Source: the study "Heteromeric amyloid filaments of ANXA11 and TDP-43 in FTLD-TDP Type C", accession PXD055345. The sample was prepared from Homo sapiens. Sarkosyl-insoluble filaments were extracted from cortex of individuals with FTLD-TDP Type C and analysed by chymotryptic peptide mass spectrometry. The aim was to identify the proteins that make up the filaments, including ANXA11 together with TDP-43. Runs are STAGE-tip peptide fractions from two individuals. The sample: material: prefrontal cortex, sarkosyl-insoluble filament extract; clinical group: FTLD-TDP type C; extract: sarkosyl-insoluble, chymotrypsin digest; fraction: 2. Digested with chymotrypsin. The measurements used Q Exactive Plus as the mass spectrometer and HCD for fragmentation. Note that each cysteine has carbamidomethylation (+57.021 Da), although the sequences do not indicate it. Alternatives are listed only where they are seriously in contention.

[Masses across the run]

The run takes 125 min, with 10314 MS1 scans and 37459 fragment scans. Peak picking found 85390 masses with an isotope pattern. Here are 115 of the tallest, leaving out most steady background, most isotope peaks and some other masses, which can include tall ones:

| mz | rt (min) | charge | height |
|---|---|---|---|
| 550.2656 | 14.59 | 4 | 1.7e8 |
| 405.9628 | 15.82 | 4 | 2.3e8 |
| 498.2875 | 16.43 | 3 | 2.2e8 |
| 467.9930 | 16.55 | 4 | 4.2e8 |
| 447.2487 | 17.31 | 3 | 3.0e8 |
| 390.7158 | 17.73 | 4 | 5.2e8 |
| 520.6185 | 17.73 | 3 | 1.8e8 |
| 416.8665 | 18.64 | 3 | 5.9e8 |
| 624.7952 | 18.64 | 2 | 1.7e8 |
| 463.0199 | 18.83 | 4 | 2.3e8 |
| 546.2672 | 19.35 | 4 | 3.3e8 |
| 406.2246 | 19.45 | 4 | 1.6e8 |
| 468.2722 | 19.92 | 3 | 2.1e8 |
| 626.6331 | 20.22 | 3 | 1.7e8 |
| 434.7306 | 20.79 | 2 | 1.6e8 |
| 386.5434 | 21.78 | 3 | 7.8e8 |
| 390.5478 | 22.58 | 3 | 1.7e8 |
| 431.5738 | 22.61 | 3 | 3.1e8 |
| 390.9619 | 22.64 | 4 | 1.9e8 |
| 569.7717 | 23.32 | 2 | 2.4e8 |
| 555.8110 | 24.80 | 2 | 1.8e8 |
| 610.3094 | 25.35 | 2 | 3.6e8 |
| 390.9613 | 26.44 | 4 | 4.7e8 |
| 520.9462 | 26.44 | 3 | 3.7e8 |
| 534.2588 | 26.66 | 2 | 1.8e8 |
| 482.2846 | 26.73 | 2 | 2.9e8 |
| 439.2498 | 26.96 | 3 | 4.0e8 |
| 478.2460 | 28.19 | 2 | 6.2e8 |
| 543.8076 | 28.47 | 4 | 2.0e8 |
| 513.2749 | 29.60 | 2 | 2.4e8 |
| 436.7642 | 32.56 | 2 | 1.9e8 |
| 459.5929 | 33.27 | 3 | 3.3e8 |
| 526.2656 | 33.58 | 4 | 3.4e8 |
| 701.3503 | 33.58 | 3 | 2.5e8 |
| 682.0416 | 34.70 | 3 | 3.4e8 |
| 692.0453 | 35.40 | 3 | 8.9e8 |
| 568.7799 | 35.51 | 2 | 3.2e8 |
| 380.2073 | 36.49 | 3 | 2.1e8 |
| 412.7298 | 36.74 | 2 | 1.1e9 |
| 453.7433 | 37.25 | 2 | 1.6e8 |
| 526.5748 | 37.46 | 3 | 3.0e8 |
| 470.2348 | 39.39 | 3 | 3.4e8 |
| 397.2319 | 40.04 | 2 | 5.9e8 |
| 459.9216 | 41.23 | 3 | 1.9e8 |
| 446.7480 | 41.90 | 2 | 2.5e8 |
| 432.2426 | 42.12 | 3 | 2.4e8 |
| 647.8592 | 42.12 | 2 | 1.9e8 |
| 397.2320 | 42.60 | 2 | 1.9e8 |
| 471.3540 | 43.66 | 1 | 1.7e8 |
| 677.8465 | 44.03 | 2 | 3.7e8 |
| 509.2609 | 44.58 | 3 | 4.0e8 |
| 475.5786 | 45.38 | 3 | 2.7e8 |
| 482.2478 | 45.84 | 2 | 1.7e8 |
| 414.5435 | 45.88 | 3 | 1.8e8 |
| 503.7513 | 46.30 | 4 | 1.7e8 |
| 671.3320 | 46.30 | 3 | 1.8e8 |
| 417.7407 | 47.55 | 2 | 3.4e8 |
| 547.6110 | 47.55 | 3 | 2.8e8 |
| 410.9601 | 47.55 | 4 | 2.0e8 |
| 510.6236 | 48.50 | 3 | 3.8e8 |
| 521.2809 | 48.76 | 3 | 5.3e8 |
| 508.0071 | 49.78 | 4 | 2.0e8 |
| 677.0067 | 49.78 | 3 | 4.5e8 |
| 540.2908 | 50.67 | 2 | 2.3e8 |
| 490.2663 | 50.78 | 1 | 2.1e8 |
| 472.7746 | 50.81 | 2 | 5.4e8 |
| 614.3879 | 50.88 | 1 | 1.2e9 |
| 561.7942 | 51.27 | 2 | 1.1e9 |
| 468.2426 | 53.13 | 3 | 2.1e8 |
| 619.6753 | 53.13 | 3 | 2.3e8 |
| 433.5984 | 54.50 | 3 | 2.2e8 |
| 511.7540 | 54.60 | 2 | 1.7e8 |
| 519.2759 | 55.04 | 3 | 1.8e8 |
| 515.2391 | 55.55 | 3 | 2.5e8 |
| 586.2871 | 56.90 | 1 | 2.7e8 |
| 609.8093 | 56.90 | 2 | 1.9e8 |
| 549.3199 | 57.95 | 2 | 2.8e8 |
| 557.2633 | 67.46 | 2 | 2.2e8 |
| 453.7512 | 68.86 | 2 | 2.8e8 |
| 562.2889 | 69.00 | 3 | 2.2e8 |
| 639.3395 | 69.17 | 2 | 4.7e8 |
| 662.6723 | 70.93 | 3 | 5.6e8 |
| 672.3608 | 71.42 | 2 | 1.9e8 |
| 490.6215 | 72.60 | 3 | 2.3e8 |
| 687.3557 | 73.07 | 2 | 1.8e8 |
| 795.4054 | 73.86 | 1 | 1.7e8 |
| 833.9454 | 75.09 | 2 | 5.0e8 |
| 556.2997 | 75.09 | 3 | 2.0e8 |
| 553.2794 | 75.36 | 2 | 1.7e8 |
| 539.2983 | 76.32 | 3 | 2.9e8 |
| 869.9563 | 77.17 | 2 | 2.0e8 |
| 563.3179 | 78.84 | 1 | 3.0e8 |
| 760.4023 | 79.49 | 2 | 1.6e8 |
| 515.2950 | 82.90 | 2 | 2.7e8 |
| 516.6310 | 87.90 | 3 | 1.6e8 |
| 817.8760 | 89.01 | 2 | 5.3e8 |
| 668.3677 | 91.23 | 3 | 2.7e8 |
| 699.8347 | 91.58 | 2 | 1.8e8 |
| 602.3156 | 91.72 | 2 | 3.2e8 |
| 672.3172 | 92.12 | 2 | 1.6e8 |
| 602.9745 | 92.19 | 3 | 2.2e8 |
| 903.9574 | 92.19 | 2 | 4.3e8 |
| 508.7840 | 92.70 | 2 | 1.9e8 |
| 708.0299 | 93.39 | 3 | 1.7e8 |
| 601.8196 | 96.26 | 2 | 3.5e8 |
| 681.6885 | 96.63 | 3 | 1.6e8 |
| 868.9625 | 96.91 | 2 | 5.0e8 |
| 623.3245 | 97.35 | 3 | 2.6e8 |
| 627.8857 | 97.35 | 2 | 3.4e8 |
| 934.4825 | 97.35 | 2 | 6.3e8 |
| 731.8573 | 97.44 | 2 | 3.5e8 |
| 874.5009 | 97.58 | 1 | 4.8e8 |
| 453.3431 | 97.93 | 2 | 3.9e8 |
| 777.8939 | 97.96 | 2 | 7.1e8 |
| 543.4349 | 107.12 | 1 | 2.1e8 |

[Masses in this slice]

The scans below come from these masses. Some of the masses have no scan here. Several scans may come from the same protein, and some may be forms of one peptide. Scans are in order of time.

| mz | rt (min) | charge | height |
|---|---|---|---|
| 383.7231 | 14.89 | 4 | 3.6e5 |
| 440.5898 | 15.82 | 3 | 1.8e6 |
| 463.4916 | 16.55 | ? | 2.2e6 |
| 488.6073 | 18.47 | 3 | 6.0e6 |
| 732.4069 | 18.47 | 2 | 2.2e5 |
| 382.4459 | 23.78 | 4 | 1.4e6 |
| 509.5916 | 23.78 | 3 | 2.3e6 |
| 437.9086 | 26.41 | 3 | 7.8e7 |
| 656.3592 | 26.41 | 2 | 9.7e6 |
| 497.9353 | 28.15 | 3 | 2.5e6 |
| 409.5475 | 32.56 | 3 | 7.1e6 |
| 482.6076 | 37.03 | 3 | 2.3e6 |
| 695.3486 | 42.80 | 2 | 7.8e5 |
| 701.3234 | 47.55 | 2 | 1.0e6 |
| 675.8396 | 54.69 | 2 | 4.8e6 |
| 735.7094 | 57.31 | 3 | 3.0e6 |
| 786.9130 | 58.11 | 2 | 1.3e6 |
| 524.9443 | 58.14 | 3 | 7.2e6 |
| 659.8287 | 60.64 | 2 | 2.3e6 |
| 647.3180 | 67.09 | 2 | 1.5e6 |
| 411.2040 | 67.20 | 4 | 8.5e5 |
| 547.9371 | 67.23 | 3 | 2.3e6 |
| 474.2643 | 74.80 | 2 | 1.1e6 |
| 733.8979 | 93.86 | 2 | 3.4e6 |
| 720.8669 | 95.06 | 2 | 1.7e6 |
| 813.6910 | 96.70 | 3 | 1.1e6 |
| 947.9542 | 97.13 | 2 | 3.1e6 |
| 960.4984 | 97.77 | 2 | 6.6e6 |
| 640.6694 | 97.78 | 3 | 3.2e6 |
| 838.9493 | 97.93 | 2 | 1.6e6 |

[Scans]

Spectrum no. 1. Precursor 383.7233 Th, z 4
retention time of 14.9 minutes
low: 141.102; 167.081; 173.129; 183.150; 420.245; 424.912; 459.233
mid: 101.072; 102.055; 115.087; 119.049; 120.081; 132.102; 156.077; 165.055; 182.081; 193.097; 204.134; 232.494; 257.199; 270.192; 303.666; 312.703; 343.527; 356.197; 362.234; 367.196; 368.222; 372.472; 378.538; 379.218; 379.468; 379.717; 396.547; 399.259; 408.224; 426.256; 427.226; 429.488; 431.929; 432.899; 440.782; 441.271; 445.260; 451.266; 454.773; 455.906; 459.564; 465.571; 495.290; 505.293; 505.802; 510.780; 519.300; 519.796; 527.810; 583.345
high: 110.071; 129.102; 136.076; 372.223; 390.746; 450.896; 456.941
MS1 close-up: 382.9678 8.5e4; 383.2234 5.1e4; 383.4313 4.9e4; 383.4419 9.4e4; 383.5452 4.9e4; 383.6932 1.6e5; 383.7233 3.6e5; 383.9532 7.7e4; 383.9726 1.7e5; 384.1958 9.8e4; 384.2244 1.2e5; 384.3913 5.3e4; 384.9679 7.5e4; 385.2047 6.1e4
Top hit: RIPRTVGQEKKGY
Chance of being right: 0.99
Protein: Glutamine synthetase (GLUL, P15104)
Peak assignments: 182.081 [y1], 367.196 [y3], 495.290 [y4], 270.192 [b2], 312.703 [b5²⁺], 362.234 [b6²⁺], 390.746 [b7²⁺], 454.773 [b8²⁺], 519.300 [b9²⁺], 583.345 [b10²⁺], 431.929 [b11³⁺], 303.666 [y5-H2O²⁺], 510.780 [b9-NH3²⁺], 379.218 [precursor-H2O⁴⁺], 379.468 [precursor-NH3⁴⁺], 101.072 [imm(Q)], 102.055 [imm(E)], 136.076 [imm(Y)], 379.717 [precursor-NH3⁴⁺+i]

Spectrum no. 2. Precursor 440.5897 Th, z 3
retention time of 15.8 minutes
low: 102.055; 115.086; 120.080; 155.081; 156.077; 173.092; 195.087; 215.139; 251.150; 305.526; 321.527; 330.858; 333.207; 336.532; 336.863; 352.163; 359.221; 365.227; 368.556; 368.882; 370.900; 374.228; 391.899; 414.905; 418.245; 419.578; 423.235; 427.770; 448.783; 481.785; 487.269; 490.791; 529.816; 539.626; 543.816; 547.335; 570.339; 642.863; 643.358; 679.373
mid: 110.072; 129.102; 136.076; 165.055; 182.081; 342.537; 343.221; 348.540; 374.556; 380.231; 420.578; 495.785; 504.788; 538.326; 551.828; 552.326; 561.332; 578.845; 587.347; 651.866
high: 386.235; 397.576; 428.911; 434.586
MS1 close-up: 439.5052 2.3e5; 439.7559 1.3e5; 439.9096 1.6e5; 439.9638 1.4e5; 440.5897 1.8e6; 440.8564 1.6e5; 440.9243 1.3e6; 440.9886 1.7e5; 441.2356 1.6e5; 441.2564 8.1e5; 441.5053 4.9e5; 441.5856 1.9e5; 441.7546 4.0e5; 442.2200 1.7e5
Top hit: EAKRRVRELY
Chance of being right: 0.80
Protein: NADH dehydrogenase [ubiquinone] 1 alpha subcomplex subunit 6 (NDUFA6, P56556), if the peptide is right
Peak assignments: 182.081 [y1], 679.373 [y5], 418.245 [y6²⁺], 397.576 [y9³⁺], 448.783 [b7²⁺], 551.828 [y8-NH3²⁺], 587.347 [y9-NH3²⁺], 504.788 [b8-NH3²⁺], 561.332 [b9-NH3²⁺], 102.055 [a1], 173.092 [a2], 434.586 [precursor-H2O³⁺], 136.076 [imm(Y)]

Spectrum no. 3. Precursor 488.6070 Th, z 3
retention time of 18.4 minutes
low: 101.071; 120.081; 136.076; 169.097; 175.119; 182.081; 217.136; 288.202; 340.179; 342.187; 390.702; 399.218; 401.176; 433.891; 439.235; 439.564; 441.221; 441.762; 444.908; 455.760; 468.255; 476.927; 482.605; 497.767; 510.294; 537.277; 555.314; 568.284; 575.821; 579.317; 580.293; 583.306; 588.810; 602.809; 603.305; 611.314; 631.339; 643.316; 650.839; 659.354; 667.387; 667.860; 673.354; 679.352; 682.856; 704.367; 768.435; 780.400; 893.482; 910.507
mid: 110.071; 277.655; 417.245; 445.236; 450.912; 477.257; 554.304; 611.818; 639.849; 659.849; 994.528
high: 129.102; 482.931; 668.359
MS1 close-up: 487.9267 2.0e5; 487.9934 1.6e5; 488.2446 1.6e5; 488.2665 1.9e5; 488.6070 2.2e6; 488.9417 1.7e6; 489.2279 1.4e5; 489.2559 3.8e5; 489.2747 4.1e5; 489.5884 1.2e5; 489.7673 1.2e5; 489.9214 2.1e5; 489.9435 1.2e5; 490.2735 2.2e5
Top hit: KGQRPETLHERL
Chance of being right: 0.99
Protein: Sigma intracellular receptor 2 (TMEM97, Q5BJF2)
Peak assignments: 288.202 [y2], 417.245 [y3], 554.304 [y4], 277.655 [y4²⁺], 667.387 [y5], 768.435 [y6], 994.528 [y8], 497.767 [y8²⁺], 575.821 [y9²⁺], 639.849 [y10²⁺], 668.359 [y11²⁺], 399.218 [b7²⁺], 910.507 [b8], 455.760 [b8²⁺], 588.810 [b10²⁺], 537.277 [y4-NH3], 631.339 [y10-NH3²⁺], 659.354 [y11-H2O²⁺], 659.849 [y11-NH3²⁺], 169.097 [b2-NH3], 679.352 [b6-NH3], 340.179 [b6-NH3²⁺], 780.400 [b7-NH3], 390.702 [b7-NH3²⁺], 893.482 [b8-NH3], 580.293 [b10-NH3²⁺], 482.605 [precursor-H2O³⁺], 482.931 [precursor-NH3³⁺], 342.187 [int GQR], 101.071 [imm(Q)], 110.071 [imm(H)]

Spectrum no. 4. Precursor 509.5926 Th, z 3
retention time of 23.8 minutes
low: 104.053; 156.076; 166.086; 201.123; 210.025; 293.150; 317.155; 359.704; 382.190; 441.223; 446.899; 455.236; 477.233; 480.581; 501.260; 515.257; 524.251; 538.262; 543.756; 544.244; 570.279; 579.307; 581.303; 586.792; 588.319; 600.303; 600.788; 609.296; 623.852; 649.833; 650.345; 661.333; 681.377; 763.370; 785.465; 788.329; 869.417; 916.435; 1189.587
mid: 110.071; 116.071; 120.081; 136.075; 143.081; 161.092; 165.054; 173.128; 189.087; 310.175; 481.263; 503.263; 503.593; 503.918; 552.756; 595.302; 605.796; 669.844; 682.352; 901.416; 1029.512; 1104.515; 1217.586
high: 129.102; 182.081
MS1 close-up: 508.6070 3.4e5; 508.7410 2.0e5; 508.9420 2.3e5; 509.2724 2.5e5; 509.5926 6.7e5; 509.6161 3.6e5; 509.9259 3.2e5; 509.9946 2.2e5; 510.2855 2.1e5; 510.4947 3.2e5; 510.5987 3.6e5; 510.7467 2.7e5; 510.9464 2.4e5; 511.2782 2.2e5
Top hit: STKAMREENGLKY
Chance of being right: 0.99
Protein: Glutamine synthetase (GLUL, P15104)
Peak assignments: 182.081 [y1], 310.175 [y2], 570.279 [y9²⁺], 605.796 [y10²⁺], 669.844 [y11²⁺], 446.899 [y11³⁺], 480.581 [y12³⁺], 189.087 [b2], 524.251 [b9²⁺], 1104.515 [b10], 552.756 [b10²⁺], 1217.586 [b11], 609.296 [b11²⁺], 293.150 [y2-NH3], 661.333 [y11-NH3²⁺], 543.756 [b10-H2O²⁺], 544.244 [b10-NH3²⁺], 600.788 [b11-NH3²⁺], 161.092 [a2], 503.593 [precursor-H2O³⁺], 503.918 [precursor-NH3³⁺], 104.053 [imm(M)], 136.075 [imm(Y)]

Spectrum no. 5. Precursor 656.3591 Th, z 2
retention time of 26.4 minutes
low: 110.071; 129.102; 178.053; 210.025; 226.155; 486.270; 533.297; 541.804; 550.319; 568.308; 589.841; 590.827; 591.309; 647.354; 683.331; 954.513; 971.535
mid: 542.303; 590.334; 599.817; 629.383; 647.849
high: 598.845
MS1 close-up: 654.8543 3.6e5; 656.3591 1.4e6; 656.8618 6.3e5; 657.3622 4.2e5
Top hit: DPKGGLDNARRL
Chance of being right: 0.90
Protein: Glutamine synthetase (GLUL, P15104)
Peak assignments: 629.383 [y5], 971.535 [y9], 486.270 [y9²⁺], 550.319 [y10²⁺], 598.845 [y11²⁺], 568.308 [b6], 683.331 [b7], 954.513 [y9-NH3], 541.804 [y10-NH3²⁺], 589.841 [y11-H2O²⁺], 590.334 [y11-NH3²⁺], 647.354 [precursor-H2O²⁺], 647.849 [precursor-NH3²⁺], 226.155 [int PK]

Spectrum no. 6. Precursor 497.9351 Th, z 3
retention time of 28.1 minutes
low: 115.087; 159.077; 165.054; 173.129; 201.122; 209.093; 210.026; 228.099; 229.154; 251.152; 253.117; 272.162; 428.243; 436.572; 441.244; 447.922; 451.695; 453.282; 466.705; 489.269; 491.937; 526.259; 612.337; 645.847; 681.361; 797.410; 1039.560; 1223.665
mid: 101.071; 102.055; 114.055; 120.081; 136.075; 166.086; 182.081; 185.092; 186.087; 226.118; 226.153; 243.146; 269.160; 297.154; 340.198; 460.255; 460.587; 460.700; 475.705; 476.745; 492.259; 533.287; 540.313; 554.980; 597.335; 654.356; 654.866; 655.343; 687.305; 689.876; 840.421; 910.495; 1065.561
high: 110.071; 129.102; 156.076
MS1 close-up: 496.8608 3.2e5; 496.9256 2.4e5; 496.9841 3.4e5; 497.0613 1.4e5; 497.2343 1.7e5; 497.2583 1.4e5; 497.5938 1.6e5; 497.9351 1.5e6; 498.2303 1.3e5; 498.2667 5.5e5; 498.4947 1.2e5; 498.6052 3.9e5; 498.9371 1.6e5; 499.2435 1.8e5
Top hit: ANQIPTVNNLHVTA
Chance of being right: 0.90
Protein: DNA mismatch repair protein Msh2 (MSH2, P43246)
Peak assignments: 540.313 [y5], 654.356 [y6], 533.287 [y10²⁺], 186.087 [b2], 1065.561 [b10], 272.162 [y3-H2O], 492.259 [precursor-NH3³⁺], 441.244 [int VNNL], 526.259 [int PTVNN], 101.071 [imm(Q)], 110.071 [imm(H)]

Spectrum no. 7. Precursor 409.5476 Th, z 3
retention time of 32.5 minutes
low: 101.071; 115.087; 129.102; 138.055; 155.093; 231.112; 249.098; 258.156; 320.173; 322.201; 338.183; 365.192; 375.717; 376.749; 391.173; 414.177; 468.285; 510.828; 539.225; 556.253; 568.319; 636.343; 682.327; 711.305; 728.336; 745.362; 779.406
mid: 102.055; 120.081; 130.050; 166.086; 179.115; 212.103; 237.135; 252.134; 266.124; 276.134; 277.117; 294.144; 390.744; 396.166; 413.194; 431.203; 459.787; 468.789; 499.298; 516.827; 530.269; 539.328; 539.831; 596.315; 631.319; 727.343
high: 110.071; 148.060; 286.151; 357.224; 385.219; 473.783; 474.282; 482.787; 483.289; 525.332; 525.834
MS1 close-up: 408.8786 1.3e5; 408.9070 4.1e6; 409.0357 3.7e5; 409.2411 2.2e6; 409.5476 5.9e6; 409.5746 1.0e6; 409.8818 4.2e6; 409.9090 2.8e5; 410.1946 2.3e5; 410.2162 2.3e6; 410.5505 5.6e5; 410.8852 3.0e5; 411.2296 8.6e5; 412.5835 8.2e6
Top hit: REVPNTVHQF
Chance of being right: 0.99
Protein: NADH dehydrogenase [ubiquinone] 1 alpha subcomplex subunit 6 (NDUFA6, P56556)
Peak assignments: 166.086 [y1], 294.144 [y2], 431.203 [y3], 530.269 [y4], 631.319 [y5], 745.362 [y6], 286.151 [b2], 385.219 [b3], 596.315 [b5], 276.134 [y2-H2O], 277.117 [y2-NH3], 414.177 [y3-NH3], 728.336 [y6-NH3], 413.194 [y7-NH3²⁺], 779.406 [b7-NH3], 258.156 [a2], 357.224 [a3], 568.319 [a5], 212.103 [int PN], 237.135 [int VH], 266.124 [int HQ], 320.173 [int TVH-H2O], 338.183 [int TVH], 365.192 [int VHQ], 101.071 [imm(Q)], 102.055 [imm(E)], 110.071 [imm(H)], 120.081 [imm(F)]

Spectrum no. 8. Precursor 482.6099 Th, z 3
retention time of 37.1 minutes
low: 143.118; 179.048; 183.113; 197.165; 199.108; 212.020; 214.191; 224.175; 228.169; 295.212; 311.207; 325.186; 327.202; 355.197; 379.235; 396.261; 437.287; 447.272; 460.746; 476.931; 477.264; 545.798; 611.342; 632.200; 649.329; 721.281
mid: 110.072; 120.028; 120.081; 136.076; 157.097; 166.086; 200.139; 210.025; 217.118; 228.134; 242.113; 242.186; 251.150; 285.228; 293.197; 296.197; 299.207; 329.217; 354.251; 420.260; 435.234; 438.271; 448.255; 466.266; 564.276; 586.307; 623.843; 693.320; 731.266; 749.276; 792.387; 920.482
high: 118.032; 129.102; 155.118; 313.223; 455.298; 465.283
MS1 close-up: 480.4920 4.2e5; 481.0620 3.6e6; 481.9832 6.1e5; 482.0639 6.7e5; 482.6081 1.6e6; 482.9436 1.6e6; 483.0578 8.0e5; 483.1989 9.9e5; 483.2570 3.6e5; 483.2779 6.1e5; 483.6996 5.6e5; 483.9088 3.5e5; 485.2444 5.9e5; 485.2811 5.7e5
Top hit: AKGVAVKVEEPRY
Chance of being right: 0.95
Protein: ADP-ribose glycohydrolase MACROD1 (MACROD1, Q9BQ69)
Peak assignments: 435.234 [y3], 564.276 [y4], 693.320 [y5], 792.387 [y6], 920.482 [y7], 460.746 [y7²⁺], 545.798 [y9²⁺], 623.843 [y11²⁺], 200.139 [b2], 183.113 [b2-NH3], 120.081 [b3-H2O²⁺], 476.931 [precursor-NH3³⁺], 136.076 [imm(Y)], 477.264 [precursor-NH3³⁺+i]

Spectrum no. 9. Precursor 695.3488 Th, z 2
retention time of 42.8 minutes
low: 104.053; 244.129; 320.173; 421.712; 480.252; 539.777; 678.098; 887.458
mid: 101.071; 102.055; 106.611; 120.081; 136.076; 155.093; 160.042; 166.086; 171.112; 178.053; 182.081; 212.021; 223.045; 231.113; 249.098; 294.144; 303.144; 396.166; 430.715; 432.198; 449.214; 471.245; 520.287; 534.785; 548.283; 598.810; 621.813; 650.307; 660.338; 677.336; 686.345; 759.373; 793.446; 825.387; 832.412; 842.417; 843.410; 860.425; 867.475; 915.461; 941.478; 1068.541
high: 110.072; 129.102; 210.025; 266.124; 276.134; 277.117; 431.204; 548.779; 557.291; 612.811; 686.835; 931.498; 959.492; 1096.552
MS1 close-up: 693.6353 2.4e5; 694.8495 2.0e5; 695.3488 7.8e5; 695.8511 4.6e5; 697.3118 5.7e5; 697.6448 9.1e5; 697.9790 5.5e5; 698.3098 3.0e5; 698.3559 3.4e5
Relative to scan 7, this peptide measures about 163.06 Da heavier. The peaks in common include that scan's y1, y2 and y3. Moved by the same mass: scan 7's b2 to 449.214 (b3 here), b3 to 548.283 (b4 here), b5 to 759.373 (b6 here).
Top hit: YREVPNTVHQF
Chance of being right: 0.99
Protein: NADH dehydrogenase [ubiquinone] 1 alpha subcomplex subunit 6 (NDUFA6, P56556)
Peak assignments: 166.086 [y1], 294.144 [y2], 431.204 [y3], 842.417 [y7], 421.712 [y7²⁺], 941.478 [y8], 471.245 [y8²⁺], 320.173 [b2], 449.214 [b3], 548.283 [b4], 759.373 [b6], 860.425 [b7], 430.715 [b7²⁺], 959.492 [b8], 480.252 [b8²⁺], 1096.552 [b9], 548.779 [b9²⁺], 612.811 [b10²⁺], 276.134 [y2-H2O], 277.117 [y2-NH3], 825.387 [y7-NH3], 303.144 [b2-NH3], 539.777 [b9-H2O²⁺], 520.287 [a4], 931.498 [a8], 686.345 [precursor-H2O²⁺], 686.835 [precursor-NH3²⁺], 266.124 [int HQ], 677.336 [int PNTVHQ], 101.071 [imm(Q)], 102.055 [imm(E)], 110.072 [imm(H)], 120.081 [imm(F)], 136.076 [imm(Y)]

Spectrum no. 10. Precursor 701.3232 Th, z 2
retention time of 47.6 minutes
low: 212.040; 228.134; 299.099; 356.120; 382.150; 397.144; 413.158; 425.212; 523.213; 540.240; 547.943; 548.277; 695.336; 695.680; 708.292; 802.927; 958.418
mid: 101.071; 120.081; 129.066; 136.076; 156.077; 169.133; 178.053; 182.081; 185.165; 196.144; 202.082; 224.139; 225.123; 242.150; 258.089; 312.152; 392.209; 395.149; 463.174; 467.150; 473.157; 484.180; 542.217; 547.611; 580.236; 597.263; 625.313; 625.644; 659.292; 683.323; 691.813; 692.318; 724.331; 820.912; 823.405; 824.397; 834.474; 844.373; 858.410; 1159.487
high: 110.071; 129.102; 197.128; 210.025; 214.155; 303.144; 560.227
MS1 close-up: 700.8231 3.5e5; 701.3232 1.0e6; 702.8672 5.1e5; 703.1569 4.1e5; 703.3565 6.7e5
Top hit: QISNNGQVPCHF via the M+1 peak
Chance of being right: 0.99
Protein: Inositol polyphosphate 5-phosphatase OCRL (OCRL, Q01968)
Peak assignments: 303.144 [y2], 463.174 [y3], 560.227 [y4], 659.292 [y5], 844.373 [y7], 958.418 [y8], 1159.487 [y10], 242.150 [b2], 542.217 [y4-H2O], 224.139 [b2-H2O], 225.123 [b2-NH3], 312.152 [b3-NH3], 425.212 [b4-H2O], 540.240 [b5-NH3], 597.263 [b6-NH3], 724.331 [b7-H2O], 823.405 [b8-H2O], 101.071 [a1], 214.155 [a2], 691.813 [precursor-H2O²⁺], 169.133 [int VP-CO], 197.128 [int VP], 202.082 [int SN], 228.134 [int QV], 258.089 [int PC], 395.149 [int PCH], 110.071 [imm(H)], 120.081 [imm(F)], 692.318 [precursor-H2O²⁺+i]

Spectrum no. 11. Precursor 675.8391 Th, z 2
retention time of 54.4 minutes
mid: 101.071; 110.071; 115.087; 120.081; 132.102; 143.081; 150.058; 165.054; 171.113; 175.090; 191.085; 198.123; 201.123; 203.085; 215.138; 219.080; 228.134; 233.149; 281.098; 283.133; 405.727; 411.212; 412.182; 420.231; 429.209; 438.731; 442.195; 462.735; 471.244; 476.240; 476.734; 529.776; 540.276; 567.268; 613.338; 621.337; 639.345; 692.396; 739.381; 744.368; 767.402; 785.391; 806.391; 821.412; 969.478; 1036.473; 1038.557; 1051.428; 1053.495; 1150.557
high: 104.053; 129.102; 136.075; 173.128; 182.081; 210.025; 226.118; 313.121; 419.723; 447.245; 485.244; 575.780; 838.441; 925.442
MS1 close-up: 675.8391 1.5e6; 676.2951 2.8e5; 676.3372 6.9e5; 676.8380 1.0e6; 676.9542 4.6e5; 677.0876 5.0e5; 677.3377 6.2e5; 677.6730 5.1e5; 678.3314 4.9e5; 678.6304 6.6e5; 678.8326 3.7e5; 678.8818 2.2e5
Top hit: SLPQGEKVQAMY
Chance of being right: 0.99
Protein: Glutamine synthetase (GLUL, P15104)
Peak assignments: 182.081 [y1], 313.121 [y2], 739.381 [y6], 925.442 [y8], 1053.495 [y9], 1150.557 [y10], 575.780 [y10²⁺], 201.123 [b2], 420.231 [b8²⁺], 1038.557 [b10], 1036.473 [y9-NH3], 567.268 [y10-NH3²⁺], 173.128 [a2], 412.182 [int PQGE], 540.276 [int PQGEK], 639.345 [int PQGEKV], 101.071 [imm(Q)], 104.053 [imm(M)], 136.075 [imm(Y)]

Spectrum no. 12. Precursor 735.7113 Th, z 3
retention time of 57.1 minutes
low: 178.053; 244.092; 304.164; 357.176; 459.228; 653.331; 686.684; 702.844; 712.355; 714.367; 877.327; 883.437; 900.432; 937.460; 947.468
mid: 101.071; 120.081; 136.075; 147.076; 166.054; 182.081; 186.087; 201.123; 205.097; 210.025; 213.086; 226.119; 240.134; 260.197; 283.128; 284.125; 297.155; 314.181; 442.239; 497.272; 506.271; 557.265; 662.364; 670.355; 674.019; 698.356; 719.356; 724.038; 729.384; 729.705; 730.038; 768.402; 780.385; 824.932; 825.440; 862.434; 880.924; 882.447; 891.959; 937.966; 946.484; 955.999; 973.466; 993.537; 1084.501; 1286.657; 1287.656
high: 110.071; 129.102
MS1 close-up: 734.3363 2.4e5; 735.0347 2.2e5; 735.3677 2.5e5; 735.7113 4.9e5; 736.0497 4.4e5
Top hit: ANKQDLPDAMKPHEIQEKL
Chance of being right: 0.90
Protein: ADP-ribosylation factor 6 (ARF6, P62330)
Peak assignments: 260.197 [y2], 993.537 [y8], 497.272 [y8²⁺], 662.364 [y11²⁺], 768.402 [y13²⁺], 824.932 [y14²⁺], 946.484 [y16²⁺], 674.019 [y17³⁺], 186.087 [b2], 314.181 [b3], 442.239 [b4], 557.265 [b5], 670.355 [b6], 882.447 [b8], 1084.501 [b10], 973.466 [b17²⁺], 937.460 [y16-H2O²⁺], 937.966 [y16-NH3²⁺], 297.155 [b3-NH3], 653.331 [b6-NH3], 900.432 [b16-NH3²⁺], 729.705 [precursor-H2O³⁺], 730.038 [precursor-NH3³⁺], 284.125 [int PDA], 357.176 [int QDL], 101.071 [imm(Q)], 110.071 [imm(H)], 825.440 [y14²⁺+i]

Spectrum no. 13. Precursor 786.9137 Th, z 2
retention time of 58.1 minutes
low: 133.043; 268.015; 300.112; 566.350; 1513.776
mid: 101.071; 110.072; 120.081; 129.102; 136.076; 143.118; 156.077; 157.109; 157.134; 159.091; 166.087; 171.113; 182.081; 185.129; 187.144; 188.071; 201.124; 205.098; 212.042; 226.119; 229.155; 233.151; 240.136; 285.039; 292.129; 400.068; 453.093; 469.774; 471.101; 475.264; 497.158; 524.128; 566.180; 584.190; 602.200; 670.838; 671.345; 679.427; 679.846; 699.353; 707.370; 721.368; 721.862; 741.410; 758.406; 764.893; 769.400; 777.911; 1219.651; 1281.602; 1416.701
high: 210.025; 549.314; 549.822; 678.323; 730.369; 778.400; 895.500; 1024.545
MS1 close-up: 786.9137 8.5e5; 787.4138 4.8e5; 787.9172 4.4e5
Top hit: RAAGPLLTDECRTL
Chance of being right: 0.99
Protein: ADP-ribose glycohydrolase MACROD1 (MACROD1, Q9BQ69)
Peak assignments: 233.151 [y2], 678.323 [y5], 1416.701 [y13], 566.350 [b6], 679.427 [b7], 895.500 [b9], 1024.545 [b10], 670.838 [b12²⁺], 721.368 [b13²⁺], 549.314 [b6-NH3], 777.911 [precursor-H2O²⁺], 778.400 [precursor-NH3²⁺], 226.119 [int AGP], 133.043 [imm(C(cam))], 671.345 [b12²⁺+i]

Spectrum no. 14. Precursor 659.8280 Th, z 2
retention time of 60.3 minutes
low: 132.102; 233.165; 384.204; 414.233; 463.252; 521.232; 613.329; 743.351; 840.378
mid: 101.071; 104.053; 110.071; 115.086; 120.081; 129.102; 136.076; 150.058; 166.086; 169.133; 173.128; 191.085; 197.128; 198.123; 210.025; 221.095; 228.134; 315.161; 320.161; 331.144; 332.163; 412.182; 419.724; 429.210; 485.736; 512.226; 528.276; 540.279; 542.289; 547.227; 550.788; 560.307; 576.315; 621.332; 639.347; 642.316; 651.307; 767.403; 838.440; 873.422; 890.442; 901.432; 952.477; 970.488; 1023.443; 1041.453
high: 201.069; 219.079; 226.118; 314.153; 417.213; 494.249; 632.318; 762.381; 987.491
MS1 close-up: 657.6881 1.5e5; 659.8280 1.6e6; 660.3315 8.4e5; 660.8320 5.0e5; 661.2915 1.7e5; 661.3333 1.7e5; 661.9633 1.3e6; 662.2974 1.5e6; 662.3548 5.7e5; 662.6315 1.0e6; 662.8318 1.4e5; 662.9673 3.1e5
Top hit: MSLPQGEKVQAM
Chance of being right: 0.99
Protein: Glutamine synthetase (GLUL, P15104)
Peak assignments: 150.058 [y1], 221.095 [y2], 576.315 [y5], 762.381 [y7], 890.442 [y8], 987.491 [y9], 494.249 [y9²⁺], 550.788 [y10²⁺], 219.079 [b2], 332.163 [b3], 331.144 [y3-H2O], 485.736 [y9-NH3²⁺], 201.069 [b2-H2O], 314.153 [b3-H2O], 191.085 [a2], 651.307 [precursor-NH3²⁺], 198.123 [int PQ-CO], 226.118 [int PQ], 228.134 [int VQ], 412.182 [int PQGE], 414.233 [int GEKV], 540.279 [int PQGEK], 639.347 [int PQGEKV], 101.071 [imm(Q)], 104.053 [imm(M)]

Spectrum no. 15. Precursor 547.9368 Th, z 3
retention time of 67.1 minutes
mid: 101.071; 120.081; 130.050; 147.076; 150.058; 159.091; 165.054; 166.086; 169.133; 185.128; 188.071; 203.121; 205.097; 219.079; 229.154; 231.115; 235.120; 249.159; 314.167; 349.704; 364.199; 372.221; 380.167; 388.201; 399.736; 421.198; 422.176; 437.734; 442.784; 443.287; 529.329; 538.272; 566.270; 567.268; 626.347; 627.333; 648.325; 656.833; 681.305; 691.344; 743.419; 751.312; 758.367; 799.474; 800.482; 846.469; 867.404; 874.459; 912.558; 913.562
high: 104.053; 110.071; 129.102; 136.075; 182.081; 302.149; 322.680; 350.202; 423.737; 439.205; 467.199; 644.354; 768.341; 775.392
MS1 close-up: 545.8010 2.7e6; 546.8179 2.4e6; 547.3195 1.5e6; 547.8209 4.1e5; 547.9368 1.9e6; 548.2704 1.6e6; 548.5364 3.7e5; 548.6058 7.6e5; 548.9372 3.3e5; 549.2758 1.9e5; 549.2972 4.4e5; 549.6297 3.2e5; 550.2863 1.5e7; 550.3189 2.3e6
Top hit: KRIMDMVSNQHPW
Chance of being right: 0.99
Protein: Glutamine synthetase (GLUL, P15104)
Peak assignments: 205.097 [y1], 302.149 [y2], 439.205 [y3], 567.268 [y4], 681.305 [y5], 768.341 [y6], 867.404 [y7], 529.329 [b4], 644.354 [b5], 322.680 [b5²⁺], 775.392 [b6], 388.201 [b6²⁺], 874.459 [b7], 437.734 [b7²⁺], 538.272 [b9²⁺], 421.198 [y3-H2O], 751.312 [y6-NH3], 626.347 [b5-H2O], 627.333 [b5-NH3], 314.167 [b5-NH3²⁺], 758.367 [b6-NH3], 846.469 [a7], 203.121 [int MV-CO], 231.115 [int MV], 235.120 [int HP], 380.167 [int NQH], 467.199 [int SNQH], 101.071 [imm(Q)], 104.053 [imm(M)], 110.071 [imm(H)], 159.091 [imm(W)]

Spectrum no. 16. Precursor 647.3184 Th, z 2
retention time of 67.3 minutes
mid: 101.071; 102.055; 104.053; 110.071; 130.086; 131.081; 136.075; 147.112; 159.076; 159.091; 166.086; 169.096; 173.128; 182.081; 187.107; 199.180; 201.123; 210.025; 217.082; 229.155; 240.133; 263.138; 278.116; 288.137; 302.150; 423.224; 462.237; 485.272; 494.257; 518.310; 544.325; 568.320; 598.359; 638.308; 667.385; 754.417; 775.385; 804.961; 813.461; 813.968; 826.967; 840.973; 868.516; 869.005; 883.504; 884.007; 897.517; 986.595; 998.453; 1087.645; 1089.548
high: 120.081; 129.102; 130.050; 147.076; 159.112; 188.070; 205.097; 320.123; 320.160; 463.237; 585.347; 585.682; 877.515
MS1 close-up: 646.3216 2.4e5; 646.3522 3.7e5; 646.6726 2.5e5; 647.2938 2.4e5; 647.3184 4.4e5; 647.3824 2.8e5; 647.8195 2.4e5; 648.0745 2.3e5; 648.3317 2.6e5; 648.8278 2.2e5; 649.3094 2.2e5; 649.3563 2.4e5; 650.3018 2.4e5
Top hit: AAKVDLSTSTDW
Chance of being right: 0.90
Protein: ADP-ribose glycohydrolase MACROD1 (MACROD1, Q9BQ69)
Peak assignments: 205.097 [y1], 320.123 [y2], 485.272 [b5], 598.359 [b6], 1089.548 [b11], 667.385 [b7-H2O], 638.308 [precursor-H2O²⁺], 159.091 [imm(W)]

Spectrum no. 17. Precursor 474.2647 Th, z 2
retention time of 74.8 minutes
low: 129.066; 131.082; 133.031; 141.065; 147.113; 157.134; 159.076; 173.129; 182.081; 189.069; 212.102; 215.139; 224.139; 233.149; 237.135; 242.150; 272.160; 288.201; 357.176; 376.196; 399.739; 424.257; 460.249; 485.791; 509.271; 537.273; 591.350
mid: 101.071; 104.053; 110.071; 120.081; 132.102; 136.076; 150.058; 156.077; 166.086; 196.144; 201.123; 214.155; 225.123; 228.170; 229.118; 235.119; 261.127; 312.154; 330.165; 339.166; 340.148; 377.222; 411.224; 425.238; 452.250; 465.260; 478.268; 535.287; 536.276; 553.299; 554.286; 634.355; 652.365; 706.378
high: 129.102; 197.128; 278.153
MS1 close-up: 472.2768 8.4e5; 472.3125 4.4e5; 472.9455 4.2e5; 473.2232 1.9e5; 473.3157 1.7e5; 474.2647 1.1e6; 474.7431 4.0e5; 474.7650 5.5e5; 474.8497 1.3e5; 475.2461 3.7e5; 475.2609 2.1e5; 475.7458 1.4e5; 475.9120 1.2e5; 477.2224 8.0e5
Top hit: QLDITVKM
Chance of being right: 0.99
Protein: NADH dehydrogenase [ubiquinone] 1 alpha subcomplex subunit 6 (NDUFA6, P56556)
Peak assignments: 150.058 [y1], 278.153 [y2], 377.222 [y3], 478.268 [y4], 591.350 [y5], 706.378 [y6], 242.150 [b2], 357.176 [b3], 399.739 [b7²⁺], 261.127 [y2-NH3], 224.139 [b2-H2O], 225.123 [b2-NH3], 339.166 [b3-H2O], 340.148 [b3-NH3], 452.250 [b4-H2O], 553.299 [b5-H2O], 554.286 [b5-NH3], 652.365 [b6-H2O], 101.071 [a1], 214.155 [a2], 465.260 [precursor-H2O²⁺], 312.154 [int DIT-H2O], 330.165 [int DIT], 104.053 [imm(M)]

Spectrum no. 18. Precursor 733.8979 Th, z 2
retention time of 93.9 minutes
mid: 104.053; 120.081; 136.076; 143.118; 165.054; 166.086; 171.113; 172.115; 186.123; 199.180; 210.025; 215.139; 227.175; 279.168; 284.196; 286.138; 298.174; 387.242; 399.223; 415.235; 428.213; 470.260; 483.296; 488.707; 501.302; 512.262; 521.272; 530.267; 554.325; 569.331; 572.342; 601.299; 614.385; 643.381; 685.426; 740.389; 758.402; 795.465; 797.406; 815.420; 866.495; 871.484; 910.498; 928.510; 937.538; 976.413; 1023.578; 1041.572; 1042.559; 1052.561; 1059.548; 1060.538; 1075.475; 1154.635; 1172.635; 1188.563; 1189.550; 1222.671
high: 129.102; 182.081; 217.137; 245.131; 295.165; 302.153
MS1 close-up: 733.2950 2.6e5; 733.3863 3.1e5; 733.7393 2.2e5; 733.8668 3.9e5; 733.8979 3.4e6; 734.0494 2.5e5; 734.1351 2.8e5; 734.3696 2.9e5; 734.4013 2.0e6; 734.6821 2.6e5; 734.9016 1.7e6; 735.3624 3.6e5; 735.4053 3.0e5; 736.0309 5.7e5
Top hit: MLGLDAAGKTTILY
Chance of being right: 0.99
Protein: ADP-ribosylation factor 6 (ARF6, P62330)
Peak assignments: 182.081 [y1], 295.165 [y2], 795.465 [y7], 866.495 [y8], 937.538 [y9], 1052.561 [y10], 1222.671 [y12], 245.131 [b2], 302.153 [b3], 415.235 [b4], 530.267 [b5], 601.299 [b6], 1059.548 [b11], 1172.635 [b12], 512.262 [b5-H2O], 521.272 [b11-H2O²⁺], 1154.635 [b12-H2O], 217.137 [a2], 387.242 [a4], 143.118 [int LG-CO], 171.113 [int LG], 186.123 [int GK], 199.180 [int IL-CO], 215.139 [int TI], 227.175 [int IL], 284.196 [int LGL], 286.138 [int GLD], 399.223 [int LGLD], 104.053 [imm(M)], 136.076 [imm(Y)]

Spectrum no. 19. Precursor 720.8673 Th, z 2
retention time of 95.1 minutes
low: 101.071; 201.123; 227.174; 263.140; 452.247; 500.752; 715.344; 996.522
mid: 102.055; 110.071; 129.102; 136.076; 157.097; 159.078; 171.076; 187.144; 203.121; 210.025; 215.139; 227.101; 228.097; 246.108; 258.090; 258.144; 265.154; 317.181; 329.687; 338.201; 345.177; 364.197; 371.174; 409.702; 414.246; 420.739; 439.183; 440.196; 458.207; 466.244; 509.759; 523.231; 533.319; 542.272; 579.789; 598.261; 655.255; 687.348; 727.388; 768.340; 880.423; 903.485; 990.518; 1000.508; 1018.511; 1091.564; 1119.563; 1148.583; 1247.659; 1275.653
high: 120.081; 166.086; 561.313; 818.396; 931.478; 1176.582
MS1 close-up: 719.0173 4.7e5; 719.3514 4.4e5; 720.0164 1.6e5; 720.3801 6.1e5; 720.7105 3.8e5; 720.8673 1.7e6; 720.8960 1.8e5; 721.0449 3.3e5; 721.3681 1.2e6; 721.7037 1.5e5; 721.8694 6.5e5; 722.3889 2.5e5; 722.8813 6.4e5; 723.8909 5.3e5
Top hit: RSVAFPCISTGVF
Chance of being right: 0.99
Protein: ADP-ribose glycohydrolase MACROD1 (MACROD1, Q9BQ69)
Peak assignments: 166.086 [y1], 265.154 [y2], 880.423 [y8], 414.246 [b4], 561.313 [b5], 329.687 [b6²⁺], 818.396 [b7], 409.702 [b7²⁺], 931.478 [b8], 466.244 [b8²⁺], 1018.511 [b9], 509.759 [b9²⁺], 1119.563 [b10], 1176.582 [b11], 1275.653 [b12], 1000.508 [b9-H2O], 500.752 [b9-H2O²⁺], 579.789 [b11-H2O²⁺], 533.319 [a5], 903.485 [a8], 990.518 [a9], 1091.564 [a10], 1148.583 [a11], 1247.659 [a12], 129.102 [int GV-CO], 157.097 [int GV], 159.078 [int TG], 201.123 [int IS], 228.097 [int STG-H2O], 246.108 [int STG], 258.090 [int PC], 258.144 [int SVA], 345.177 [int STGV], 371.174 [int PCI], 458.207 [int PCIS], 120.081 [imm(F)]

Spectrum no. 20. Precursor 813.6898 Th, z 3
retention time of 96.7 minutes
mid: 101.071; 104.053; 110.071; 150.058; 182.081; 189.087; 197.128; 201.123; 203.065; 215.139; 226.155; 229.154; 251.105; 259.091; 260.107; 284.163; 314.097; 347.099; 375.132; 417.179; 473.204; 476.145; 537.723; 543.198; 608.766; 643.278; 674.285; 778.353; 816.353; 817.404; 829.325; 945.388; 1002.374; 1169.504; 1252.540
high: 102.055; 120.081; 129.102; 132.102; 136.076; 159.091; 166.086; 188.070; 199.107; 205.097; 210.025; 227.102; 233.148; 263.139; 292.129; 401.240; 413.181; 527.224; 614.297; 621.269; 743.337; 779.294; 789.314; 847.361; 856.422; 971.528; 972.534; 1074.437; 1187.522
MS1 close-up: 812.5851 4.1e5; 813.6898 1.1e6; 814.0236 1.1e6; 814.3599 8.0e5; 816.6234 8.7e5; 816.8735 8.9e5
Top hit: DSEPKCVEELPEWNFDGSSTL
Chance of being right: 0.90
Protein: Glutamine synthetase (GLUL, P15104)
Peak assignments: 132.102 [y1], 233.148 [y2], 1252.540 [y11], 203.065 [b2], 816.353 [b7], 945.388 [b8], 473.204 [b8²⁺], 1074.437 [b9], 537.723 [b9²⁺], 1187.522 [b10], 215.139 [y2-H2O], 314.097 [b3-H2O], 1169.504 [b10-H2O], 413.181 [int PEW], 527.224 [int PEWN], 614.297 [int PKCVE], 743.337 [int PKCVEE], 789.314 [int PEWNFD], 102.055 [imm(E)], 120.081 [imm(F)], 159.091 [imm(W)]

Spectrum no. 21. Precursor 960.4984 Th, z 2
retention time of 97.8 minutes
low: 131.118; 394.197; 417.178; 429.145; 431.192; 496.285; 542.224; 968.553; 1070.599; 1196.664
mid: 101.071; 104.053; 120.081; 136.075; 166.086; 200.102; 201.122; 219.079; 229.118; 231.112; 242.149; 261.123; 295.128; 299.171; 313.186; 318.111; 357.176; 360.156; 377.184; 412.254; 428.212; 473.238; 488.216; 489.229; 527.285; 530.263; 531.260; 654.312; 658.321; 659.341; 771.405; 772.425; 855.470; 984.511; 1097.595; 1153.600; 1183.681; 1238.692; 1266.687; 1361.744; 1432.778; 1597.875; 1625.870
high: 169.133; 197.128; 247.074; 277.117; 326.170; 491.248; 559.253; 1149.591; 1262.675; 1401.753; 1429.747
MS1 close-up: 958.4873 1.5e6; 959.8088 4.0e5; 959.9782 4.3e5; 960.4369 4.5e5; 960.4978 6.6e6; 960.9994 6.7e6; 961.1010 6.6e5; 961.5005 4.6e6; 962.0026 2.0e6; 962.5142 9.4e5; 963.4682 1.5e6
Top hit: MDLQAVLPRELYPVEF
Chance of being right: 0.99
Protein: Sigma intracellular receptor 2 (TMEM97, Q5BJF2)
Peak assignments: 166.086 [y1], 295.128 [y2], 394.197 [y3], 491.248 [y4], 654.312 [y5], 1149.591 [y9], 1262.675 [y10], 1361.744 [y11], 1432.778 [y12], 247.074 [b2], 360.156 [b3], 488.216 [b4], 559.253 [b5], 658.321 [b6], 771.405 [b7], 1153.600 [b10], 1266.687 [b11], 1429.747 [b12], 1625.870 [b14], 277.117 [y2-H2O], 473.238 [y4-H2O], 542.224 [b5-NH3], 219.079 [a2], 531.260 [a5], 1238.692 [a11], 1401.753 [a12], 1597.875 [a14], 169.133 [int PV-CO], 197.128 [int PV], 200.102 [int QA], 201.122 [int DL-CO], 229.118 [int DL], 242.149 [int LQ], 261.123 [int YP], 299.171 [int QAV], 313.186 [int LQA], 326.170 [int PVE], 357.176 [int DLQ], 412.254 [int LQAV], 428.212 [int DLQA], 489.229 [int YPVE], 496.285 [int LPRE], 101.071 [imm(Q)], 104.053 [imm(M)], 120.081 [imm(F)], 136.075 [imm(Y)]

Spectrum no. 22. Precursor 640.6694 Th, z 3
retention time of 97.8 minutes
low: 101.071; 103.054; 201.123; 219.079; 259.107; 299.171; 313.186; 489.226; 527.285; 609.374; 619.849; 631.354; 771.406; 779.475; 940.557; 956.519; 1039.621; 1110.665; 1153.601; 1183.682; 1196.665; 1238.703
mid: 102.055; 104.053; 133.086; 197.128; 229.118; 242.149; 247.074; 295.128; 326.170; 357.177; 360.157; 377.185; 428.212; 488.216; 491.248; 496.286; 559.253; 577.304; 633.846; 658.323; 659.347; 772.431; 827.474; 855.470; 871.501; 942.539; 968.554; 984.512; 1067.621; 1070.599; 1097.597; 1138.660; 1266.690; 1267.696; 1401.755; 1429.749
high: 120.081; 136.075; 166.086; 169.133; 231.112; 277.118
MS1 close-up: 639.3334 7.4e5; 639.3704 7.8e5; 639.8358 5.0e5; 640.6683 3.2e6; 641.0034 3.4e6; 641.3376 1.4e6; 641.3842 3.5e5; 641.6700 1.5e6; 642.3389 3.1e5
Same neutral mass as scan 21, in a different charge state and at about the same time. The peaks in common include scan 21's b6, b7, b10, b11, b12, y1, y2 and y4.
Top hit: MDLQAVLPRELYPVEF
Chance of being right: 0.99
Protein: Sigma intracellular receptor 2 (TMEM97, Q5BJF2)
Peak assignments: 166.086 [y1], 295.128 [y2], 491.248 [y4], 247.074 [b2], 360.157 [b3], 488.216 [b4], 559.253 [b5], 658.323 [b6], 771.406 [b7], 1153.601 [b10], 577.304 [b10²⁺], 1266.690 [b11], 633.846 [b11²⁺], 1429.749 [b12], 277.118 [y2-H2O], 219.079 [a2], 1401.755 [a12], 169.133 [int PV-CO], 197.128 [int PV], 201.123 [int DL-CO], 229.118 [int DL], 242.149 [int LQ], 299.171 [int QAV], 313.186 [int LQA], 326.170 [int PVE], 357.177 [int DLQ], 428.212 [int DLQA], 496.286 [int LPRE], 659.347 [int PRELY], 101.071 [imm(Q)], 102.055 [imm(E)], 104.053 [imm(M)], 120.081 [imm(F)], 136.075 [imm(Y)], 1267.696 [b11+i]

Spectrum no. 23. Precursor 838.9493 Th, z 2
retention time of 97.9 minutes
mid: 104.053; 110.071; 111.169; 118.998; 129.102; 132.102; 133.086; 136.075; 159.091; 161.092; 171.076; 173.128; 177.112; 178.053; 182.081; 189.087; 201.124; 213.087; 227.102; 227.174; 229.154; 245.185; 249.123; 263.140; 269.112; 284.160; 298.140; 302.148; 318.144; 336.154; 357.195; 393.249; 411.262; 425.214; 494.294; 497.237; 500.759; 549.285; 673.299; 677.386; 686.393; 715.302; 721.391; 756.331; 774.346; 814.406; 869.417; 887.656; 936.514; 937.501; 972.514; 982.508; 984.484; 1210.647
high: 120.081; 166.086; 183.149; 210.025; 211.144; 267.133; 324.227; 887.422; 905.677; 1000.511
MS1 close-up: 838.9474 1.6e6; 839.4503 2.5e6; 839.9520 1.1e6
Top hit: SVHTM[Oxidation]TTLIPILSTF
Chance of being right: 0.99
Protein: Sigma intracellular receptor 2 (TMEM97, Q5BJF2)
Peak assignments: 166.086 [y1], 267.133 [y2], 677.386 [y6], 425.214 [b4], 673.299 [b6], 774.346 [b7], 887.422 [b8], 1000.511 [b9], 500.759 [b9²⁺], 549.285 [b10²⁺], 1210.647 [b11], 249.123 [y2-H2O], 336.154 [y3-H2O], 756.331 [b7-H2O], 869.417 [b8-H2O], 936.514 [b9-CH4SO], 982.508 [b9-H2O], 972.514 [a9], 161.092 [int ST-CO], 171.076 [int ST-H2O], 173.128 [int LS-CO], 183.149 [int IP-CO], 189.087 [int ST], 201.124 [int LS], 211.144 [int IP], 227.174 [int LI], 324.227 [int LIP], 411.262 [int PILS], 104.053 [imm(M)], 110.071 [imm(H)], 120.081 [imm(F)]

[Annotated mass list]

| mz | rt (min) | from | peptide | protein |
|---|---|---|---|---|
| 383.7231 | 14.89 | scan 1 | RIPRTVGQEKKGY | GLUL |
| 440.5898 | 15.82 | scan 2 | EAKRRVRELY (uncertain) | NDUFA6, if the peptide is right |
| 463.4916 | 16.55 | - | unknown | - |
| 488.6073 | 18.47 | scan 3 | KGQRPETLHERL | TMEM97 |
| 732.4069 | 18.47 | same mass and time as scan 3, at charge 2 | KGQRPETLHERL | TMEM97 |
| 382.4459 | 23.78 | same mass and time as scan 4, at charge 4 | STKAMREENGLKY | GLUL |
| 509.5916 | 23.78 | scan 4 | STKAMREENGLKY | GLUL |
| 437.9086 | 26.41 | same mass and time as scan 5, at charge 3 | DPKGGLDNARRL | GLUL |
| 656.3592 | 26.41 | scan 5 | DPKGGLDNARRL | GLUL |
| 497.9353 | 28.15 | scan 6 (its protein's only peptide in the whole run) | ANQIPTVNNLHVTA | MSH2 (rests on one peptide) |
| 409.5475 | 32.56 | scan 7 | REVPNTVHQF | NDUFA6 |
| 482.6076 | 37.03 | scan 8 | AKGVAVKVEEPRY | MACROD1 |
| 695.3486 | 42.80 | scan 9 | YREVPNTVHQF | NDUFA6 |
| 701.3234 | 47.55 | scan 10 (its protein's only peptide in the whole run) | QISNNGQVPCHF via the M+1 peak | OCRL (rests on one peptide) |
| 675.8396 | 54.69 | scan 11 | SLPQGEKVQAMY | GLUL |
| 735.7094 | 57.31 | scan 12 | ANKQDLPDAMKPHEIQEKL | ARF6 |
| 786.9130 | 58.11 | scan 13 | RAAGPLLTDECRTL | MACROD1 |
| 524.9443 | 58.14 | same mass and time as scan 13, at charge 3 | RAAGPLLTDECRTL | MACROD1 |
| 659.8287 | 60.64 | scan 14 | MSLPQGEKVQAM | GLUL |
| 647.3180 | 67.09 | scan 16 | AAKVDLSTSTDW | MACROD1 |
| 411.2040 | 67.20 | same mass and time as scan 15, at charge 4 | KRIMDMVSNQHPW | GLUL |
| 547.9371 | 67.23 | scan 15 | KRIMDMVSNQHPW | GLUL |
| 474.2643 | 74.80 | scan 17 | QLDITVKM | NDUFA6 |
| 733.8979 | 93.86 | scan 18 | MLGLDAAGKTTILY | ARF6 |
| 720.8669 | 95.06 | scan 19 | RSVAFPCISTGVF | MACROD1 |
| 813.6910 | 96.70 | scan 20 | DSEPKCVEELPEWNFDGSSTL | GLUL |
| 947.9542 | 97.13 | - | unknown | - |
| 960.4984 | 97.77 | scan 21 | MDLQAVLPRELYPVEF | TMEM97 |
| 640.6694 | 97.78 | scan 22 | MDLQAVLPRELYPVEF | TMEM97 |
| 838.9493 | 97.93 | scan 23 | SVHTM[Oxidation]TTLIPILSTF | TMEM97 |

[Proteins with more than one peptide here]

- Scans 1, 4, 5, 11, 14, 15 and 20: 7 peptides of Glutamine synthetase (GLUL, P15104). These scans cover residues 18-30, 48-68, 118-130, 257-269, 289-300 and 324-336 of its 373 residues.
- Scans 3, 21, 22 and 23: 3 peptides of Sigma intracellular receptor 2 (TMEM97, Q5BJF2). These scans cover residues 28-43, 104-118 and 130-141 of its 176 residues.
- Scans 7, 9 and 17: 3 peptides of NADH dehydrogenase [ubiquinone] 1 alpha subcomplex subunit 6 (NDUFA6, P56556). These scans cover residues 40-58 of its 128 residues. Scan 2 may belong here too.
- Scans 8, 13, 16 and 19: 4 peptides of ADP-ribose glycohydrolase MACROD1 (MACROD1, Q9BQ69). These scans cover residues 84-95, 132-144, 189-202 and 260-272 of its 325 residues.
- Scans 12 and 18: 2 peptides of ADP-ribosylation factor 6 (ARF6, P62330). These scans cover residues 18-31 and 121-139 of its 175 residues.